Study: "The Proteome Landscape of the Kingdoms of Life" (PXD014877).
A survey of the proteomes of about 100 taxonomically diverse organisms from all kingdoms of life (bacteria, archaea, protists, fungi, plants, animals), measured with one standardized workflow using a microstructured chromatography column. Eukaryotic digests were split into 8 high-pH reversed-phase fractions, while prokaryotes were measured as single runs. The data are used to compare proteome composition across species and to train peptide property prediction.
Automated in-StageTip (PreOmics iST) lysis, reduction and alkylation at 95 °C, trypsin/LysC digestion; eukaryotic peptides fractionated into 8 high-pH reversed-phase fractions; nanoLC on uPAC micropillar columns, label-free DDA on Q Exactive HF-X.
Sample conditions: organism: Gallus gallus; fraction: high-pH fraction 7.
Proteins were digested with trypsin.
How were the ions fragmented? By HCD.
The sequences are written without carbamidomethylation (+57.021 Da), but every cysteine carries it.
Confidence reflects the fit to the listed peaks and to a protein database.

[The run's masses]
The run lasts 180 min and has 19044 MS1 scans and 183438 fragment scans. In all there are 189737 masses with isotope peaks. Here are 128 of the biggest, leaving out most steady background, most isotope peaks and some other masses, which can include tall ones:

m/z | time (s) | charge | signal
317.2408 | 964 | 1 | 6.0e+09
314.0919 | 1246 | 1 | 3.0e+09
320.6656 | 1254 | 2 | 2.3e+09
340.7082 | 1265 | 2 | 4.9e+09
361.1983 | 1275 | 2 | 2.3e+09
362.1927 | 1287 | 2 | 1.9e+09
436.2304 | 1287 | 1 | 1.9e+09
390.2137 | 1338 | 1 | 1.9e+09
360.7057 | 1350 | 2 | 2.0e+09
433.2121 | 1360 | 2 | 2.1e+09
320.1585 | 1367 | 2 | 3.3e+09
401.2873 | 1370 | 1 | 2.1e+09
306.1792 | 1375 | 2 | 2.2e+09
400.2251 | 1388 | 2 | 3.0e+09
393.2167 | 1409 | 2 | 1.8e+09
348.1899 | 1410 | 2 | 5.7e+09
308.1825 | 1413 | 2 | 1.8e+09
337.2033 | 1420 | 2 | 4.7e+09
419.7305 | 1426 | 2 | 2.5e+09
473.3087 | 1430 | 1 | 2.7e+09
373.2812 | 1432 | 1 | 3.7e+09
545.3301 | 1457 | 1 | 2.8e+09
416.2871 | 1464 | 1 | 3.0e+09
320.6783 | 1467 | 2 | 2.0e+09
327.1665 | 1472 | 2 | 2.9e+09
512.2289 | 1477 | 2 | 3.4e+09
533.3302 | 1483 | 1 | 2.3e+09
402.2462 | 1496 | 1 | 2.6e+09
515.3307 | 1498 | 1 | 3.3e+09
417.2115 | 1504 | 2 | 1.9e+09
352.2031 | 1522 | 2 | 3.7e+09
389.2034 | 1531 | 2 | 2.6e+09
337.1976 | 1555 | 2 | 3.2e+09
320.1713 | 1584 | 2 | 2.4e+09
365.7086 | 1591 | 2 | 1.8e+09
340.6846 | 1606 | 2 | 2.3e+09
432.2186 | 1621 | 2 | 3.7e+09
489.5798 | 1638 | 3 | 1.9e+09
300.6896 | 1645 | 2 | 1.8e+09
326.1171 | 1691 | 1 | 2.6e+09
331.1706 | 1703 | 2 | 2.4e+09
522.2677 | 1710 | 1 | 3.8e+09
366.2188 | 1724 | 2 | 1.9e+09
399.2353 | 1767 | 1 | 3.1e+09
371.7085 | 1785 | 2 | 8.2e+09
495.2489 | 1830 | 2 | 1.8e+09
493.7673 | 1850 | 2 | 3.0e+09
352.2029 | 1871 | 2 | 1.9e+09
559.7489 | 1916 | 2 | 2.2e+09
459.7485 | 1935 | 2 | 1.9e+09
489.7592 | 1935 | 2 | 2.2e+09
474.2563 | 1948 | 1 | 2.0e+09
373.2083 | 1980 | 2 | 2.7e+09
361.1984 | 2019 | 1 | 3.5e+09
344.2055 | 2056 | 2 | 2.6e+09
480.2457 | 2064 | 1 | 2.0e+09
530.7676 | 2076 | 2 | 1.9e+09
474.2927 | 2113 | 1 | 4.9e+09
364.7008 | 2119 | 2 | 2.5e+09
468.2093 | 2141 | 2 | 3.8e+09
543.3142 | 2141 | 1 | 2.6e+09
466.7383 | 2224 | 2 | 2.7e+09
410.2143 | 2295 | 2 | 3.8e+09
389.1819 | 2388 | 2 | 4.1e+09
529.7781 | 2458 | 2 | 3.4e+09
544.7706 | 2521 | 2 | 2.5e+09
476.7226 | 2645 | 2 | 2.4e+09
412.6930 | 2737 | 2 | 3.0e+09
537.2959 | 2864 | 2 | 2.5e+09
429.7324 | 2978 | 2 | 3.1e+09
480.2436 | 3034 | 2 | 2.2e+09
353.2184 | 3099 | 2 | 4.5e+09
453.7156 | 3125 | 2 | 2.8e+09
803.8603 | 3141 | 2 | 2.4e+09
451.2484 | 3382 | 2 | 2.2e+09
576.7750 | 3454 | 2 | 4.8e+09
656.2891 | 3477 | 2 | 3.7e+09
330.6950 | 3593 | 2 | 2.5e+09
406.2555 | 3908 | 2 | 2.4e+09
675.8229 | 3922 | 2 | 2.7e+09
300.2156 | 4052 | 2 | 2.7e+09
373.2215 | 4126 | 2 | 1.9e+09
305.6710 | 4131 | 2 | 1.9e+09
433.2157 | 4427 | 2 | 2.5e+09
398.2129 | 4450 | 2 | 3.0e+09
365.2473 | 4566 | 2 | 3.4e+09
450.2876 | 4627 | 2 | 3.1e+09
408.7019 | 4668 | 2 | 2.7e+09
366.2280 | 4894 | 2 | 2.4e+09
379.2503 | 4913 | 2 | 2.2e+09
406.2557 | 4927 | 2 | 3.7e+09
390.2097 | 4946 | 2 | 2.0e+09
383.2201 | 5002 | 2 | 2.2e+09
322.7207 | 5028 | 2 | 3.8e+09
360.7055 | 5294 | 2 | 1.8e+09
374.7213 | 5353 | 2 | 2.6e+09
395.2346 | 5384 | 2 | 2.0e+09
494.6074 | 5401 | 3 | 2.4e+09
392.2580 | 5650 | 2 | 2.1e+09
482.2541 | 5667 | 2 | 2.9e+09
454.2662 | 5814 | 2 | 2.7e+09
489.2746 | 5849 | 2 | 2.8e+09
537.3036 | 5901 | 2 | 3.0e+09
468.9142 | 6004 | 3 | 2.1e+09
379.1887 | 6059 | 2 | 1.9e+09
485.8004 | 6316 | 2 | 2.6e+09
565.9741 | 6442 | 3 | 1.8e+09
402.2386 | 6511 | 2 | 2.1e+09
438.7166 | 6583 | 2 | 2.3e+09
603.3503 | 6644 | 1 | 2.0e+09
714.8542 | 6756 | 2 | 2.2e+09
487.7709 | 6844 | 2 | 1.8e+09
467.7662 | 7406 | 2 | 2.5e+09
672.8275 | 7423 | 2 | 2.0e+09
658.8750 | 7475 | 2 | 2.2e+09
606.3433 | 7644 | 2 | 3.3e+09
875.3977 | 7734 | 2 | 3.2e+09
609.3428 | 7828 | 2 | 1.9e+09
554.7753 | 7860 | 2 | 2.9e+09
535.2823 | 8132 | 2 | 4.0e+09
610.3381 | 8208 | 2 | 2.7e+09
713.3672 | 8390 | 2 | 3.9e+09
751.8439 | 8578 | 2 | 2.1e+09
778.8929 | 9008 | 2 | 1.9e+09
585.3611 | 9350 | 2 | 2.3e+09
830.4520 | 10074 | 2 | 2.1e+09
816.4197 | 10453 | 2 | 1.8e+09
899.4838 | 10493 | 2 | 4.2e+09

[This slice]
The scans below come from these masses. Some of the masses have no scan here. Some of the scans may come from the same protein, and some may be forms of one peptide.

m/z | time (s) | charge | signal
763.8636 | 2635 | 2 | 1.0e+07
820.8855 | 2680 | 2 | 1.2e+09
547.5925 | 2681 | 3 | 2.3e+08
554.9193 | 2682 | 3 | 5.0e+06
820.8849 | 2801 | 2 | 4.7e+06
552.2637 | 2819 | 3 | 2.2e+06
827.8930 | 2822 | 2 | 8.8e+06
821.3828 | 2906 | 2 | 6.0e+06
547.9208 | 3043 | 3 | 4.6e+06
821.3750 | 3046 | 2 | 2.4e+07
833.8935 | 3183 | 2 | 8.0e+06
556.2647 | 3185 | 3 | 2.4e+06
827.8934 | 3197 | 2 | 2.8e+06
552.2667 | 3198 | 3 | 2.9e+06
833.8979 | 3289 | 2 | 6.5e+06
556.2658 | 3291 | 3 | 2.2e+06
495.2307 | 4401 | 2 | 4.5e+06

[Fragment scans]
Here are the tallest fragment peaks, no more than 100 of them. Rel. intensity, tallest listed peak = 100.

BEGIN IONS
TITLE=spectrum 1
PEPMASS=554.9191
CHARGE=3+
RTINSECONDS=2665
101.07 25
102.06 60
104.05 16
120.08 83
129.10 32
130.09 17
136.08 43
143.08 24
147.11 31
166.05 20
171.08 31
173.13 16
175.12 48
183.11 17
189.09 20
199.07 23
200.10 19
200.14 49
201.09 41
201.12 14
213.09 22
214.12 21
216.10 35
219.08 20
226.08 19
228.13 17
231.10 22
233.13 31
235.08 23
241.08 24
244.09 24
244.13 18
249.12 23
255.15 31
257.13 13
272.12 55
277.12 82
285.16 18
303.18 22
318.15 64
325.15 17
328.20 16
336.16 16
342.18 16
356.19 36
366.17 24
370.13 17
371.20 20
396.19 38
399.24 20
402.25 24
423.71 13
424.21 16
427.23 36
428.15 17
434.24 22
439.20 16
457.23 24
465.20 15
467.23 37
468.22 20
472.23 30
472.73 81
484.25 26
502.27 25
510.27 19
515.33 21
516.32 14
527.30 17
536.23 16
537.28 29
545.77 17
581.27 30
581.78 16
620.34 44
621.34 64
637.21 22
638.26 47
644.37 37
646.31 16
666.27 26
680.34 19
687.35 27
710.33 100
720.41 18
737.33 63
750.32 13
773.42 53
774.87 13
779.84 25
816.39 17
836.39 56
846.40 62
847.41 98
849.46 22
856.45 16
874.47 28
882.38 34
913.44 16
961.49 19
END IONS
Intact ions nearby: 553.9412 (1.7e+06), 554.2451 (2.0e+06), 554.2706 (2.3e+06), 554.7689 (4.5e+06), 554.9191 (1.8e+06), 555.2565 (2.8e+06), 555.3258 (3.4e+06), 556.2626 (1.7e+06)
Assignment: NEGAENIPEGQAQQR with a sodium ion in place of a proton (+21.982 Da); the site is not settled
Posterior probability: 0.40
Other contenders: none found
Protein: Y-box-binding protein 1 (YBX1, Q06066), if the peptide is right
Interpreted peaks:
101.07 Imm-Q
102.06 Imm-E
175.12 y1
216.10 a2
226.08 b2-H2O
244.09 b2
303.18 y2
457.23 y8^2
502.27 y4
637.21 b6
646.31 y11^2
687.35 y6
710.33 y13^2
774.87 y14^2
816.39 y7
913.44 y8

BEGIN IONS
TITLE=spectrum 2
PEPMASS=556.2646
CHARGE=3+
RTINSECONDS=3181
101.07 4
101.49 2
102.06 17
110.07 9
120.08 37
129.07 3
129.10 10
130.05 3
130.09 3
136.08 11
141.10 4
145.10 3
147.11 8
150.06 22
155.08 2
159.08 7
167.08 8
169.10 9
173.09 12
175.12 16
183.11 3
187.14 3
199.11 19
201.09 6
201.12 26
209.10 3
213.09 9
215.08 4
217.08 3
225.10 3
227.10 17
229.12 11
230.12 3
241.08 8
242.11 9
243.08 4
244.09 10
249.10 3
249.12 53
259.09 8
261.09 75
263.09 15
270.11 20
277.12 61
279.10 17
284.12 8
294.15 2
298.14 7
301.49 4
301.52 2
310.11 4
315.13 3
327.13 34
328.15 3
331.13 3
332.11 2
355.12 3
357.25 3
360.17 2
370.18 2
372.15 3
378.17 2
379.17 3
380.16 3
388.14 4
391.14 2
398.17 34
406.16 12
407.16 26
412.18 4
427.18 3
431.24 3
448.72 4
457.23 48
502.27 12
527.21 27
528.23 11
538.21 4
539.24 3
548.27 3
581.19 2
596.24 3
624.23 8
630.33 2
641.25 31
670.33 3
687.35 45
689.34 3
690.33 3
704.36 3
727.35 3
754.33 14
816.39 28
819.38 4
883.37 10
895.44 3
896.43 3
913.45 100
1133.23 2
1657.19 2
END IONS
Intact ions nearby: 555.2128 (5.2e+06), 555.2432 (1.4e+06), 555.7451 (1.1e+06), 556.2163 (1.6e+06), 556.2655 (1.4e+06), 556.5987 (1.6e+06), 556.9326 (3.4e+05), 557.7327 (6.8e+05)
Assignment: (+26.02)-NEGAENIPEGQAQQR
Posterior probability: 0.85
Other contenders: none found
Protein: Y-box-binding protein 1 (YBX1, Q06066)
Interpreted peaks:
101.07 Imm-Q
102.06 Imm-E
175.12 y1
242.11 a2
270.11 b2
284.12 internal PEG
310.11 b3-NH3
315.13 internal AEN
327.13 b3
372.15 internal GAEN
380.16 b4-H2O
398.17 b4
412.18 internal PEGQ
431.24 y3
457.23 y8^2
502.27 y4
527.21 b5
624.23 b6-NH3
630.33 y5
641.25 b6
670.33 y6-NH3
687.35 y6
754.33 b7
816.39 y7
895.44 y8-H2O
896.43 y8-NH3
913.45 y8

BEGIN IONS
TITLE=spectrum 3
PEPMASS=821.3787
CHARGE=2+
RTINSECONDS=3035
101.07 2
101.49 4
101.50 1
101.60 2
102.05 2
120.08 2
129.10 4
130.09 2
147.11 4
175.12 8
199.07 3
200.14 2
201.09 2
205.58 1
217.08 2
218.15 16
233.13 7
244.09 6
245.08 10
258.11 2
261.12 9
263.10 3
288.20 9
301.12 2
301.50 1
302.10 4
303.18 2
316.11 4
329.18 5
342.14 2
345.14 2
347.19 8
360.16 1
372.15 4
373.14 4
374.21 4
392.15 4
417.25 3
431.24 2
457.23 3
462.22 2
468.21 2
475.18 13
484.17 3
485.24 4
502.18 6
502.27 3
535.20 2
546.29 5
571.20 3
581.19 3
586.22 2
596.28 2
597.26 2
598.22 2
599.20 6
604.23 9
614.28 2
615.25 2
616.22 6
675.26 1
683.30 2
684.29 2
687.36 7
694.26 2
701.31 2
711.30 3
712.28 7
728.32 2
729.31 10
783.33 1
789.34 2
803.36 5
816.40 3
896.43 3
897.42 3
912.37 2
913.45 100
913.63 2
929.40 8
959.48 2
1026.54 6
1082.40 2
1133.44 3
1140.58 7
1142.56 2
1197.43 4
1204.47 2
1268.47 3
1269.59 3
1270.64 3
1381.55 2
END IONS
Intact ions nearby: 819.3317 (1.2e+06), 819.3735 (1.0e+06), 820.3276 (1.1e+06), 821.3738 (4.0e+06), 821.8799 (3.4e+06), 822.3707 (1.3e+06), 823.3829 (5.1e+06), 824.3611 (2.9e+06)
Relative to scan 2, the neutral mass is about 25.03 Da lighter. The peaks in common include scan 2's y1, y3, y4, y6, y7, y8 and y8^2. Shifted by that mass: that scan's b2 to 245.08, b3 to 302.10, b4 to 373.14, b5 to 502.18, b6 to 616.22.
Assignment: N(+0.98)EGAENIPEGQAQQR
Posterior probability: 0.98
Other contenders: none found
Protein: Y-box-binding protein 1 (YBX1, Q06066)
Interpreted peaks:
101.07 Imm-Q
102.05 Imm-E
175.12 y1
201.09 internal AE
217.08 a2
244.09 internal EN
245.08 b2
258.11 internal EGA
302.10 b3
303.18 y2
345.14 a4
373.14 b4
431.24 y3
457.23 y8^2
484.17 b5-H2O
502.18 b5
502.27 y4
598.22 b6-H2O
599.20 b6-NH3
616.22 b6
687.36 y6
701.31 a7
711.30 b7-H2O
712.28 b7-NH3
729.31 b7
816.40 y7
896.43 y8-NH3
913.45 y8
1026.54 y9
1140.58 y10

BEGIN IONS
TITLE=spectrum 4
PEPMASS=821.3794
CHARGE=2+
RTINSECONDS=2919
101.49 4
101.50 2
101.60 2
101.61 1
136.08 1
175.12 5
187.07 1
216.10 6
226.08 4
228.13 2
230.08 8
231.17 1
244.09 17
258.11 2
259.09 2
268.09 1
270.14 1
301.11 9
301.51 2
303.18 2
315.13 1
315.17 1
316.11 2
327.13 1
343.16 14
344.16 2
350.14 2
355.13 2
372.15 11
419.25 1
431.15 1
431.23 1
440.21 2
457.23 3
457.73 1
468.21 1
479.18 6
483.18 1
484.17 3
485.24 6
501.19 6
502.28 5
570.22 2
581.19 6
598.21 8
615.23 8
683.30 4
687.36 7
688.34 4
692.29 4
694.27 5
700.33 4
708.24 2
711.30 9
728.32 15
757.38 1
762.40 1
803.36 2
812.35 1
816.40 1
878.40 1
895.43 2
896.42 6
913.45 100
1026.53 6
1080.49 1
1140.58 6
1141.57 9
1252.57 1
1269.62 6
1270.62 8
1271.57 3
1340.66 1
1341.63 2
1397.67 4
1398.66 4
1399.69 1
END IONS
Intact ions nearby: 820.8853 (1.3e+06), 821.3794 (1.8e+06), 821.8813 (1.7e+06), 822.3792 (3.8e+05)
Assignment: NEGAENIPEGQAQQR isolated at M+1
Posterior probability: 0.90
Other contenders: none found
Protein: Y-box-binding protein 1 (YBX1, Q06066)
Interpreted peaks:
175.12 y1
187.07 internal EG
216.10 a2
226.08 b2-H2O
228.13 internal NI
244.09 b2
258.11 internal EGA
301.11 b3
303.18 y2
315.13 internal AEN
344.16 a4
355.13 b4-NH3
372.15 b4
431.23 y3
457.23 y8^2
483.18 b5-H2O
484.17 b5-NH3
485.24 y4-NH3
501.19 b5
502.28 y4
598.21 b6-NH3
615.23 b6
687.36 y6
700.33 a7
711.30 b7-NH3
728.32 b7
816.40 y7
895.43 y8-H2O
896.42 y8-NH3
913.45 y8
1026.53 y9
1140.58 y10
1141.57 y10+i
1269.62 y11
1270.62 y11+i
1340.66 y12
1397.67 y13

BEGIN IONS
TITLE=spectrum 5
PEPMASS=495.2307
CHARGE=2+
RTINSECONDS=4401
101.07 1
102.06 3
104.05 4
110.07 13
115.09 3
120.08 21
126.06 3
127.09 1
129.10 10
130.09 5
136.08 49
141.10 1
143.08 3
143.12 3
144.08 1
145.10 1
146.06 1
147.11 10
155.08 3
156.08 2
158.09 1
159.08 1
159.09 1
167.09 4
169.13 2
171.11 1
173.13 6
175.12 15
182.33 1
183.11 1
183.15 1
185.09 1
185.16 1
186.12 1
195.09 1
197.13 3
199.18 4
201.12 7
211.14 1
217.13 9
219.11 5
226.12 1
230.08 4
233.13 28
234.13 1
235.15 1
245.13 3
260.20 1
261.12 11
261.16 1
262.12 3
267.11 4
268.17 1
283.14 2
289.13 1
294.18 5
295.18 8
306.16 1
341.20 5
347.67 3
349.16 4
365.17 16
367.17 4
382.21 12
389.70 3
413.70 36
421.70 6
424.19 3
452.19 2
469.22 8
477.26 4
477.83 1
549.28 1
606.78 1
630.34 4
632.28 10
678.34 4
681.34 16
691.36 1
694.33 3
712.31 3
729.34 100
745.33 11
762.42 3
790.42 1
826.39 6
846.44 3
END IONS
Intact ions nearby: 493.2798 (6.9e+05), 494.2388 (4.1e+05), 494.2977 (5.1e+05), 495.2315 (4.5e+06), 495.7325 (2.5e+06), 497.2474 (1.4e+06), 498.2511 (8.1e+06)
Assignment: YPPYYMR
Posterior probability: 0.99
Other contenders: none found
Protein: Y-box-binding protein 1 (YBX1, Q06066)
Interpreted peaks:
104.05 Imm-M
136.08 Imm-Y
158.09 y1-NH3
175.12 y1
233.13 a2
261.12 b2
289.13 y2-NH3
306.16 y2
365.17 y5^2
413.70 y6^2
424.19 internal PYY
452.19 y3-NH3
469.22 y3
632.28 y4
729.34 y5
826.39 y6

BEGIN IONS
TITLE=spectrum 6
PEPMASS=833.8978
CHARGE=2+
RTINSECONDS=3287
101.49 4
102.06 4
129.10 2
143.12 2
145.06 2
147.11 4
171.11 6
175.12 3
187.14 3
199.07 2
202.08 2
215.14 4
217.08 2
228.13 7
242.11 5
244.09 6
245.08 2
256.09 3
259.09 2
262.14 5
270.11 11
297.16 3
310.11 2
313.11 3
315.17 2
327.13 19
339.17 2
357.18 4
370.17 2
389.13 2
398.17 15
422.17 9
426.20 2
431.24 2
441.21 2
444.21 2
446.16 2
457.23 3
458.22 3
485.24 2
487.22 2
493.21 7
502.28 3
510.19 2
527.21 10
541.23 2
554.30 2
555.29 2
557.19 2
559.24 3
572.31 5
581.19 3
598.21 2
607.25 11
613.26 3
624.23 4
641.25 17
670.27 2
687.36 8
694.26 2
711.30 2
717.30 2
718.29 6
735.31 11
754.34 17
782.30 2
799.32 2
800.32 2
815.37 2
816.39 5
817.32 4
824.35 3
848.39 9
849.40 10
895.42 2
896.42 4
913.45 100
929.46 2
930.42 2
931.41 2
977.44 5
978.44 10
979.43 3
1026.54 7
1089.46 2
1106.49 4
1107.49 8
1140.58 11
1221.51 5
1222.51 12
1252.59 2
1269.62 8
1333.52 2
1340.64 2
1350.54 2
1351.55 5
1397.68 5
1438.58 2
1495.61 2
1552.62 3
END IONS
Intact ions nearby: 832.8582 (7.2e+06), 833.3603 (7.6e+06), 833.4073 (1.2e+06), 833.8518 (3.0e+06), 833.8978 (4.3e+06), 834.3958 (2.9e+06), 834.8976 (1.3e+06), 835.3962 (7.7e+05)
The same neutral mass as scan 2, at another charge, but 2 min later. The peaks in common include scan 2's b7, y1, y3, y4, y6, y7, y8 and y8^2.
Assignment: (+26.02)-NEGAENIPEGQAQQR
Posterior probability: 0.90
Other contenders: none found
Protein: Y-box-binding protein 1 (YBX1, Q06066)
Interpreted peaks:
102.06 Imm-E
175.12 y1
228.13 internal NI
242.11 a2
244.09 internal EN
270.11 b2
310.11 b3-NH3
327.13 b3
339.17 internal ENI-H2O
357.18 internal ENI
370.17 a4
398.17 b4
431.24 y3
457.23 y8^2
502.28 y4
510.19 b5-NH3
527.21 b5
613.26 a6
624.23 b6-NH3
641.25 b6
687.36 y6
754.34 b7
816.39 y7
896.42 y8-NH3
913.45 y8
1026.54 y9
1140.58 y10
1252.59 y11-NH3
1269.62 y11
1340.64 y12
1397.68 y13

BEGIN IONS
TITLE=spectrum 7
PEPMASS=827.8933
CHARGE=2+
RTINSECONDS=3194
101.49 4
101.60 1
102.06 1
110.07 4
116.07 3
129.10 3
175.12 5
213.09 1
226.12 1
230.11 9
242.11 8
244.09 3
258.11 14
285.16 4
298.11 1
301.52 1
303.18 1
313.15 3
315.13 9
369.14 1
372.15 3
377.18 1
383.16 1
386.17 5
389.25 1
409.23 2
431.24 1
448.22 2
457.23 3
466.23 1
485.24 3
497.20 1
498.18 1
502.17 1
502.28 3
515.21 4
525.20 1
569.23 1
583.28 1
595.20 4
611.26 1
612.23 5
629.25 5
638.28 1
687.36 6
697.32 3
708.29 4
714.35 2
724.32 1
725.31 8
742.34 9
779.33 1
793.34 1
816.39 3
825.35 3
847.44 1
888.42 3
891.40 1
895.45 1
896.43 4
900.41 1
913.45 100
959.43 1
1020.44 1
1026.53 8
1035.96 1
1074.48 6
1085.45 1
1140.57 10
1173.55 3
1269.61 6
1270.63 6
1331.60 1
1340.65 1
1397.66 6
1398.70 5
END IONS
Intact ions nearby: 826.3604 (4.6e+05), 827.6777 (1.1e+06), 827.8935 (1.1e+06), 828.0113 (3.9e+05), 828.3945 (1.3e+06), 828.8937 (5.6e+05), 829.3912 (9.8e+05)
Against scan 2, this peptide measures about 12.00 Da lighter. The peaks in common include that scan's y1, y3, y4, y6, y7, y8 and y8^2. Moved by the same mass: that scan's b2 to 258.11, b3 to 315.13, b4 to 386.17, b5 to 515.21, b6 to 629.25.
Assignment: NE(+14.02)GAENIPEGQAQQR
Posterior probability: 0.90
Other contenders: none found
Protein: Y-box-binding protein 1 (YBX1, Q06066)
Interpreted peaks:
102.06 Imm-E
175.12 y1
230.11 a2
244.09 internal EN
258.11 b2
298.11 b3-NH3
303.18 y2
315.13 b3
369.14 b4-NH3
372.15 internal GAEN
386.17 b4
431.24 y3
448.22 y8-H2O^2
457.23 y8^2
485.24 y4-NH3
497.20 b5-H2O
498.18 b5-NH3
502.28 y4
515.21 b5
612.23 b6-NH3
629.25 b6
687.36 y6
724.32 b7-H2O
725.31 b7-NH3
742.34 b7
816.39 y7
895.45 y8-H2O
896.43 y8-NH3
913.45 y8
1026.53 y9
1140.57 y10
1269.61 y11
1340.65 y12
1397.66 y13

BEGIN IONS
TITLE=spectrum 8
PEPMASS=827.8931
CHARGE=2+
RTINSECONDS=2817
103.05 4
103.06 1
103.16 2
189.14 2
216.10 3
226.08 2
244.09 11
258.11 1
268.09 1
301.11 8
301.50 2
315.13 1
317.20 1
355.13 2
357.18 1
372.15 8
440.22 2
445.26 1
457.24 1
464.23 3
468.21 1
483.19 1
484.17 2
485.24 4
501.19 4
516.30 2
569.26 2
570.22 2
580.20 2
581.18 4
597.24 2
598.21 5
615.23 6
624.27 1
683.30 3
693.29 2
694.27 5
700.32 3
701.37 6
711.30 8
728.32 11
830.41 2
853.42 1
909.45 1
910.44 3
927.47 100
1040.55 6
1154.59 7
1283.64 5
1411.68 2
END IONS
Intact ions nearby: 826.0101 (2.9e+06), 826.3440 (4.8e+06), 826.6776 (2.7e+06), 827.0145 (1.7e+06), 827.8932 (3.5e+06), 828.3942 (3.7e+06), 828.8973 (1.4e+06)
Assignment: NEGAENIPEGQAQQR(+14.02)
Posterior probability: 0.90
Other contenders: none found
Protein: Y-box-binding protein 1 (YBX1, Q06066)
Interpreted peaks:
189.14 y1
216.10 a2
226.08 b2-H2O
244.09 b2
258.11 internal EGA
301.11 b3
315.13 internal AEN
317.20 y2
355.13 b4-NH3
357.18 internal ENI
372.15 b4
445.26 y3
464.23 y8^2
483.19 b5-H2O
484.17 b5-NH3
501.19 b5
516.30 y4
598.21 b6-NH3
615.23 b6
700.32 a7
701.37 y6
711.30 b7-NH3
728.32 b7
830.41 y7
909.45 y8-H2O
910.44 y8-NH3
927.47 y8
1040.55 y9
1154.59 y10
1283.64 y11
1411.68 y13

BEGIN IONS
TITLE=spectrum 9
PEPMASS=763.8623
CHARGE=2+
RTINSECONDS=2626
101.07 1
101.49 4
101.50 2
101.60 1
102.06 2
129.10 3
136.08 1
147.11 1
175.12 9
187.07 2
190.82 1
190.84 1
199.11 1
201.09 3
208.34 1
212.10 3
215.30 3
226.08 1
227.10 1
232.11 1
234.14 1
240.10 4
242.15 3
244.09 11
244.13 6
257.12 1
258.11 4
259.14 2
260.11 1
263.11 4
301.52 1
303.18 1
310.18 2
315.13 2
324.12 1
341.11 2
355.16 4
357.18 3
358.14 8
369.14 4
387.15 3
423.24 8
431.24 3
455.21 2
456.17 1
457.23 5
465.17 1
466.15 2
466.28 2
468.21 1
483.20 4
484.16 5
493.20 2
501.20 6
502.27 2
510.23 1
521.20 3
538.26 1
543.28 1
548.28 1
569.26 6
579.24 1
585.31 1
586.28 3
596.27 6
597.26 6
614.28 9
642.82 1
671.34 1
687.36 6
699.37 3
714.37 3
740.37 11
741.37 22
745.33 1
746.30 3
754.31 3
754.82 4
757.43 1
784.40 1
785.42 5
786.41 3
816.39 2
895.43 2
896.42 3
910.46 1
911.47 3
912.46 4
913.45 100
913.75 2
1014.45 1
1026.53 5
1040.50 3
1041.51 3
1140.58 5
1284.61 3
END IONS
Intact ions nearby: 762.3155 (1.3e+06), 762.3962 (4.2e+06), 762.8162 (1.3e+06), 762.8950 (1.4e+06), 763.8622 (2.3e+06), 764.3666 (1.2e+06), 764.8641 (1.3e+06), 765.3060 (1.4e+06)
Compared with scan 3, this peptide measures about 115.03 Da lighter. Shared peaks include that scan's y3, y4, y6, y7, y8, y8^2, y9 and y10. Moved by the same mass: that scan's b3 to 187.07 (b2 here), b4 to 258.11 (b3 here), b5 to 387.15 (b4 here), b6 to 501.20 (b5 here), b7 to 614.28 (b6 here).
Assignment: EGAENIPEGQAQQR
Posterior probability: 0.99
Other contenders: none found
Protein: Y-box-binding protein 1 (YBX1, Q06066)
Interpreted peaks:
101.07 Imm-Q
102.06 a1
175.12 y1
187.07 b2
199.11 internal PE-CO
201.09 internal AE
226.08 internal EN-H2O
227.10 internal PE
240.10 b3-H2O
244.09 internal EN
257.12 internal QQ
258.11 b3
303.18 y2
315.13 internal AEN
357.18 internal ENI
369.14 b4-H2O
387.15 b4
431.24 y3
457.23 y8^2
484.16 b5-NH3
501.20 b5
502.27 y4
596.27 b6-H2O
597.26 b6-NH3
614.28 b6
687.36 y6
816.39 y7
895.43 y8-H2O
896.42 y8-NH3
913.45 y8
1026.53 y9
1140.58 y10

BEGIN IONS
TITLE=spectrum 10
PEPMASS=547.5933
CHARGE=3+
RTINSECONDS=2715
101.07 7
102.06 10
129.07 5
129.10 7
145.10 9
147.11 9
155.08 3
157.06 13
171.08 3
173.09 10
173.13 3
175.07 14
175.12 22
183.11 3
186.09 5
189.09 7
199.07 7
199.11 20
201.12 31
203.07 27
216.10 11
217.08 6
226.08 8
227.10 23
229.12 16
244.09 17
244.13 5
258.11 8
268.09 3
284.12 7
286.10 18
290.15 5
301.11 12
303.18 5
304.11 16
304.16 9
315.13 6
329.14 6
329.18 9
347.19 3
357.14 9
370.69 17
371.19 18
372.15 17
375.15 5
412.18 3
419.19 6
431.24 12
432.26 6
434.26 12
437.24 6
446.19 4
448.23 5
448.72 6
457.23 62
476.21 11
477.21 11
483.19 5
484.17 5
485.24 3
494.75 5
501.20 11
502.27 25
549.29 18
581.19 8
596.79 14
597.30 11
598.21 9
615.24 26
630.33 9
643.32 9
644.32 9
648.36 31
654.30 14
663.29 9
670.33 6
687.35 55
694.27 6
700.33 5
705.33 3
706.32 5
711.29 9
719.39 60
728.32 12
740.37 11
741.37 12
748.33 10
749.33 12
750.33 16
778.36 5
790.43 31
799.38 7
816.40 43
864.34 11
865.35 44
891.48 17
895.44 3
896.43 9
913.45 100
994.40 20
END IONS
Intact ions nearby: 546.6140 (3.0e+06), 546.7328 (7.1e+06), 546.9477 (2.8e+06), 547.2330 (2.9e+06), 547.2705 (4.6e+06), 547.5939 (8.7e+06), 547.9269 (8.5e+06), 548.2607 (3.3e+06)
Compared with scan 3, this peptide measures about 0.98 Da lighter. Recurring here: that scan's y1, y2, y3, y4, y6, y7, y8 and y8^2. Moved by the same mass: that scan's b2 to 244.09, b3 to 301.11, b4 to 372.15, b5 to 501.20, b6 to 615.24.
Assignment: NEGAENIPEGQAQQR
Posterior probability: 0.99
Other contenders: none found
Protein: Y-box-binding protein 1 (YBX1, Q06066)
Interpreted peaks:
101.07 Imm-Q
102.06 Imm-E
175.12 y1
216.10 a2
226.08 b2-H2O
244.09 b2
258.11 internal EGA
284.12 internal PEG
301.11 b3
303.18 y2
315.13 internal AEN
372.15 b4
412.18 internal PEGQ
431.24 y3
448.23 y8-H2O^2
457.23 y8^2
483.19 b5-H2O
484.17 b5-NH3
485.24 y4-NH3
501.20 b5
502.27 y4
598.21 b6-NH3
615.24 b6
630.33 y5
670.33 y6-NH3
687.35 y6
700.33 a7
711.29 b7-NH3
728.32 b7
799.38 y7-NH3
816.40 y7
895.44 y8-H2O
896.43 y8-NH3
913.45 y8
Probably mixed in: SDTAAVDSSIK [z=2] - y1 147.11, b2 203.07, b3 304.11, b4 375.15, y4 434.26, b5 446.19, y5 549.29, y6 648.36, y7 719.39, y8 790.43, y9 891.48

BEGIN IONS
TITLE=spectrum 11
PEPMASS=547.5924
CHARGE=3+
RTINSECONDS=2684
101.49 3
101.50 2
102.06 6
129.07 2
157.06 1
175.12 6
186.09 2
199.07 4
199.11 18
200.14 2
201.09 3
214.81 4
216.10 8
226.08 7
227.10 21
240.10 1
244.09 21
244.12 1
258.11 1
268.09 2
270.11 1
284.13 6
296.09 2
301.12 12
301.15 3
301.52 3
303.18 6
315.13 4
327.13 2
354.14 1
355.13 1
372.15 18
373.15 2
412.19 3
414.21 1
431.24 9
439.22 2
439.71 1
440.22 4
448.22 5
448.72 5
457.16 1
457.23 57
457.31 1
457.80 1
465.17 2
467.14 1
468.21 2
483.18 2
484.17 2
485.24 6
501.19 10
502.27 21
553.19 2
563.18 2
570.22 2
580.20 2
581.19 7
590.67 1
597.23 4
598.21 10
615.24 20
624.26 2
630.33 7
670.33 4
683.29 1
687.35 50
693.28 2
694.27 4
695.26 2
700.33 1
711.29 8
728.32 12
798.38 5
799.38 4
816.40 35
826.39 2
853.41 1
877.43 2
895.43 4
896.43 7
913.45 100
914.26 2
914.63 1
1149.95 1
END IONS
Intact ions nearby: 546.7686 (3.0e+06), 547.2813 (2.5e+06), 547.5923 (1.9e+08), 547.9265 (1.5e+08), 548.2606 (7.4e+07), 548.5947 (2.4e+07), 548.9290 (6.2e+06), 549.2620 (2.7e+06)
The same precursor as scan 10. The peaks in common include that scan's y2, y3, y4, y5, y6, y7, y8 and y8^2.
Assignment: NEGAENIPEGQAQQR
Posterior probability: 0.99
Other contenders: none found
Protein: Y-box-binding protein 1 (YBX1, Q06066)
Interpreted peaks:
102.06 Imm-E
129.07 internal GA
175.12 y1
186.09 internal GQ
199.11 internal PE-CO
201.09 internal AE
216.10 a2
226.08 b2-H2O
227.10 internal PE
240.10 internal EGA-H2O
244.09 b2
258.11 internal EGA
284.13 internal PEG
301.12 b3
303.18 y2
315.13 internal AEN
354.14 b4-H2O
355.13 b4-NH3
372.15 b4
412.19 internal PEGQ
414.21 y3-NH3
431.24 y3
448.22 y8-H2O^2
448.72 y8-NH3^2
457.23 y8^2
483.18 b5-H2O
484.17 b5-NH3
501.19 b5
502.27 y4
597.23 b6-H2O
598.21 b6-NH3
615.24 b6
630.33 y5
670.33 y6-NH3
687.35 y6
700.33 a7
711.29 b7-NH3
728.32 b7
798.38 y7-H2O
799.38 y7-NH3
816.40 y7
896.43 y8-NH3
913.45 y8

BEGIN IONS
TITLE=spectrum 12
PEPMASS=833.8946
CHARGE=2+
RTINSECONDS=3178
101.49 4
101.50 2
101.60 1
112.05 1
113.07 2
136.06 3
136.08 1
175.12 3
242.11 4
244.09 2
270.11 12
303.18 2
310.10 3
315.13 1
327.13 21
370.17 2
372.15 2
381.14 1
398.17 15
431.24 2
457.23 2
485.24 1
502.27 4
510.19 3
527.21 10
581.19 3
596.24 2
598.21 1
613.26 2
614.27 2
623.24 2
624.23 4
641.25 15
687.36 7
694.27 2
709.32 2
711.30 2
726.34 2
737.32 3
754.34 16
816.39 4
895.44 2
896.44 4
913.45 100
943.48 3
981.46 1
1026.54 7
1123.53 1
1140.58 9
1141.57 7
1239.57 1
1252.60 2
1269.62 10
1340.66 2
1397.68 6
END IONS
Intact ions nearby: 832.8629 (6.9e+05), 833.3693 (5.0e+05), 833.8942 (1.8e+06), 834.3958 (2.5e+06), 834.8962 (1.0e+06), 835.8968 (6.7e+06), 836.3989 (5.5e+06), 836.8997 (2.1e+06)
Same neutral mass as scan 2, in a different charge state and at about the same time. Recurring here: scan 2's b7, y1, y3, y4, y6, y7, y8 and y8^2.
Assignment: (+26.02)-NEGAENIPEGQAQQR
Posterior probability: 0.85
Other contenders: none found
Protein: Y-box-binding protein 1 (YBX1, Q06066)
Interpreted peaks:
113.07 a1
175.12 y1
242.11 a2
244.09 internal EN
270.11 b2
303.18 y2
310.10 b3-NH3
315.13 internal AEN
327.13 b3
370.17 a4
372.15 internal GAEN
381.14 b4-NH3
398.17 b4
431.24 y3
457.23 y8^2
502.27 y4
510.19 b5-NH3
527.21 b5
613.26 a6
623.24 b6-H2O
624.23 b6-NH3
641.25 b6
687.36 y6
726.34 a7
737.32 b7-NH3
754.34 b7
816.39 y7
895.44 y8-H2O
913.45 y8
1026.54 y9
1140.58 y10
1252.60 y11-NH3
1269.62 y11
1340.66 y12
1397.68 y13

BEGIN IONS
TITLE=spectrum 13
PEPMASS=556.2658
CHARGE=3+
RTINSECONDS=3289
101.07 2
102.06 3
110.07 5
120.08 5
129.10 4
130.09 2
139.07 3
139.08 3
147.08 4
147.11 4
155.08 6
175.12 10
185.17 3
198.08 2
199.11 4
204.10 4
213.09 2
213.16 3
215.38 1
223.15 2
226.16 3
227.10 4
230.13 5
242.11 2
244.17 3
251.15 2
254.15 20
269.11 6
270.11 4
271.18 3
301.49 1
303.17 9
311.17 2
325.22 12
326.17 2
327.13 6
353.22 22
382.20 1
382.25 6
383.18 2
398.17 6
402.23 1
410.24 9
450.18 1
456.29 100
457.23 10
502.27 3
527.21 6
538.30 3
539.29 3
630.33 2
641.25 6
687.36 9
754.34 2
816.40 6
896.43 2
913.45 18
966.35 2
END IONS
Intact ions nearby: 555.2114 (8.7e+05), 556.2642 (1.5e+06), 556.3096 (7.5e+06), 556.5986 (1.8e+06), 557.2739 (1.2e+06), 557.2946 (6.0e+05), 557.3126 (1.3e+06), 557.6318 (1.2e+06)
The same neutral mass as scan 12, at another charge, but 2 min later. The peaks in common include scan 12's b6, b7, y1, y4, y6, y7, y8 and y8^2.
Assignment: (+26.02)-NEGAENIPEGQAQQR
Posterior probability: 0.90
Other contenders: none found
Protein: Y-box-binding protein 1 (YBX1, Q06066)
Interpreted peaks:
101.07 Imm-Q
102.06 Imm-E
175.12 y1
242.11 a2
270.11 b2
327.13 b3
398.17 b4
457.23 y8^2
502.27 y4
527.21 b5
630.33 y5
641.25 b6
687.36 y6
754.34 b7
816.40 y7
896.43 y8-NH3
913.45 y8

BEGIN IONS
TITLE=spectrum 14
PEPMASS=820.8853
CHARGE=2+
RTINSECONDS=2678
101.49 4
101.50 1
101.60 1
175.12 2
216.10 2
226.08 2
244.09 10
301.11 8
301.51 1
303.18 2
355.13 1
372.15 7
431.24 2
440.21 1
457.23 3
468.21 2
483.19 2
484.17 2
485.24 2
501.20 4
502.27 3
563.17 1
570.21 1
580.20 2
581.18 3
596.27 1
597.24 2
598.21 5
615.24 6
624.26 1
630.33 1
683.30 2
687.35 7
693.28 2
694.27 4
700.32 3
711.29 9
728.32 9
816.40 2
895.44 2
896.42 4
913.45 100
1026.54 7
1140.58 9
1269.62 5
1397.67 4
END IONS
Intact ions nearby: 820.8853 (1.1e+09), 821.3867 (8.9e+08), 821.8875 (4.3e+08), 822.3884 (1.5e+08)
Same neutral mass as scan 11, at another charge and at about the same time. Recurring here: that scan's y2, y3, y4, y5, y6, y7, y8 and y8^2.
Assignment: NEGAENIPEGQAQQR
Posterior probability: 0.99
Other contenders: none found
Protein: Y-box-binding protein 1 (YBX1, Q06066)
Interpreted peaks:
175.12 y1
216.10 a2
226.08 b2-H2O
244.09 b2
301.11 b3
303.18 y2
355.13 b4-NH3
372.15 b4
431.24 y3
457.23 y8^2
483.19 b5-H2O
484.17 b5-NH3
501.20 b5
502.27 y4
598.21 b6-NH3
615.24 b6
630.33 y5
687.35 y6
700.32 a7
711.29 b7-NH3
728.32 b7
816.40 y7
895.44 y8-H2O
896.42 y8-NH3
913.45 y8
1026.54 y9
1140.58 y10
1269.62 y11
1397.67 y13

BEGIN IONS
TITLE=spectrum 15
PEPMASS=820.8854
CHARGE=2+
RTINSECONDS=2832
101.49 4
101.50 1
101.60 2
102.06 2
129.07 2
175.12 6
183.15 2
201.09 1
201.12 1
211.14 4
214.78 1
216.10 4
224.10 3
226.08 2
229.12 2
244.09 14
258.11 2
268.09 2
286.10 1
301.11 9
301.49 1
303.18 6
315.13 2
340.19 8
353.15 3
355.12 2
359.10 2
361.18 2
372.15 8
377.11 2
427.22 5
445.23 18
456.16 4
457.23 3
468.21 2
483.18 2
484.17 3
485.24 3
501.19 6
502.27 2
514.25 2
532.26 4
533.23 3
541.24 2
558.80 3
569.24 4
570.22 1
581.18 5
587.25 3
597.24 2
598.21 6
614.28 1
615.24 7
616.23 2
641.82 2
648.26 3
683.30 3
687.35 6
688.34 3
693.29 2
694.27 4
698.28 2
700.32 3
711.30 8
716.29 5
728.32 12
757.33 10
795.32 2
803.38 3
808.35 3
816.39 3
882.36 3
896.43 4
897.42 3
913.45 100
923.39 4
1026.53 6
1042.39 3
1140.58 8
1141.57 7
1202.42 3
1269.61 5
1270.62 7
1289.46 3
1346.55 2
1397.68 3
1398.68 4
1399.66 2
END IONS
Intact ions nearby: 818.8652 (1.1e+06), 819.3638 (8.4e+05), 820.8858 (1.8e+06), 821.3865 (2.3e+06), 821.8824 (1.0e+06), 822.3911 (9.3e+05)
Same precursor as scan 14, but 3 min later. Shared peaks include scan 14's y4, y6, y7, y8, y9, y10, y11 and y13.
Assignment: NEGAENIPEGQAQQR
Posterior probability: 0.99
Other contenders: none found
Protein: Y-box-binding protein 1 (YBX1, Q06066)
Interpreted peaks:
102.06 Imm-E
129.07 internal GA
175.12 y1
183.15 internal IP-CO
201.09 internal AE
211.14 internal IP
216.10 a2
226.08 b2-H2O
244.09 b2
258.11 internal EGA
301.11 b3
303.18 y2
315.13 internal AEN
340.19 internal IPE
355.12 b4-NH3
372.15 b4
483.18 b5-H2O
484.17 b5-NH3
501.19 b5
502.27 y4
598.21 b6-NH3
615.24 b6
687.35 y6
700.32 a7
711.30 b7-NH3
728.32 b7
808.35 b8-NH3
816.39 y7
896.43 y8-NH3
913.45 y8
1026.53 y9
1140.58 y10
1269.61 y11
1270.62 y11+i
1397.68 y13
1398.68 y13+i

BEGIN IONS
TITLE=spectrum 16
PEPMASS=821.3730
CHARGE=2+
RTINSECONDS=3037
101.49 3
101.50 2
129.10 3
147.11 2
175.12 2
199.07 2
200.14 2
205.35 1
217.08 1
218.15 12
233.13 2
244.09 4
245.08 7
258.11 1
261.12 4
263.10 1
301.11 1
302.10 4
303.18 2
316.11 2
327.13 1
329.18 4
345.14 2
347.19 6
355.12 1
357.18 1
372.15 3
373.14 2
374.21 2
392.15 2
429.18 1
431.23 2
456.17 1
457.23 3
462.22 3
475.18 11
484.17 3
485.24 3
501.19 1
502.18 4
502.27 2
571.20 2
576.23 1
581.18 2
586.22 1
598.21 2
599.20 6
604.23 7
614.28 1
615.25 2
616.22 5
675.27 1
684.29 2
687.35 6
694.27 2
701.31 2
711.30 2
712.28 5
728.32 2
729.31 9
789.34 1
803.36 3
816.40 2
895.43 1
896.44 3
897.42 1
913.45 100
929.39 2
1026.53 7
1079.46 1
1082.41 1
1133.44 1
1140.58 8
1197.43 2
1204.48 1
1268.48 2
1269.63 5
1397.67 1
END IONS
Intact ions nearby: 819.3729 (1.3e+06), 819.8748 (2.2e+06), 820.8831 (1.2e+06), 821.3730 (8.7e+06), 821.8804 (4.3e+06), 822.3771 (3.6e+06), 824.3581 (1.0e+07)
The same precursor as scan 3 and at about the same time. Shared peaks include scan 3's y3, y4, y6, y7, y8, y8^2, y9 and y10.
Assignment: N(+0.98)EGAENIPEGQAQQR
Posterior probability: 0.99
Other contenders: none found
Protein: Y-box-binding protein 1 (YBX1, Q06066)
Interpreted peaks:
175.12 y1
217.08 a2
244.09 internal EN
245.08 b2
258.11 internal EGA
302.10 b3
303.18 y2
345.14 a4
355.12 b4-H2O
357.18 internal ENI
372.15 internal GAEN
373.14 b4
431.23 y3
457.23 y8^2
484.17 b5-H2O
502.18 b5
502.27 y4
598.21 b6-H2O
599.20 b6-NH3
616.22 b6
687.35 y6
701.31 a7
711.30 b7-H2O
712.28 b7-NH3
729.31 b7
816.40 y7
895.43 y8-H2O
913.45 y8
1026.53 y9
1140.58 y10
1269.63 y11
1397.67 y13

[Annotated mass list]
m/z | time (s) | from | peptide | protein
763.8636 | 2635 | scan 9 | EGAENIPEGQAQQR | YBX1
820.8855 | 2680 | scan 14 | NEGAENIPEGQAQQR | YBX1
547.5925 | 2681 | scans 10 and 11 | NEGAENIPEGQAQQR | YBX1
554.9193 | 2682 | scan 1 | NEGAENIPEGQAQQR, carrying a sodium ion in place of a proton (+21.982 Da) at an undetermined site (only a guess) | YBX1, if the peptide is right
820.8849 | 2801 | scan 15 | NEGAENIPEGQAQQR | YBX1
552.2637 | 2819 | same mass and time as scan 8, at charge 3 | NEGAENIPEGQAQQR(+14.02) | YBX1
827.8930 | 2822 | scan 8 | NEGAENIPEGQAQQR(+14.02) | YBX1
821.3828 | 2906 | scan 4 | NEGAENIPEGQAQQR isolated at M+1 | YBX1
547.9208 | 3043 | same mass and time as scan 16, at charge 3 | N(+0.98)EGAENIPEGQAQQR | YBX1
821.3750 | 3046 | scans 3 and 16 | N(+0.98)EGAENIPEGQAQQR | YBX1
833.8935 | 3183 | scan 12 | (+26.02)-NEGAENIPEGQAQQR | YBX1
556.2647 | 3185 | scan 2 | (+26.02)-NEGAENIPEGQAQQR | YBX1
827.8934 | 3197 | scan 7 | NE(+14.02)GAENIPEGQAQQR | YBX1
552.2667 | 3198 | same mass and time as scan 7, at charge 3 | NE(+14.02)GAENIPEGQAQQR | YBX1
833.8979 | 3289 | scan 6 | (+26.02)-NEGAENIPEGQAQQR | YBX1
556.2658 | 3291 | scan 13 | (+26.02)-NEGAENIPEGQAQQR | YBX1
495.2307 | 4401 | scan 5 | YPPYYMR | YBX1

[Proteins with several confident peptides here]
- Scans 2, 3, 4, 5, 6, 7, 8, 9, 10, 11, 12, 13, 14, 15 and 16: 3 peptides of Y-box-binding protein 1 (YBX1, Q06066). These scans cover residues 168-182 and 190-196 of its 321 residues. Scan 1 may belong here too.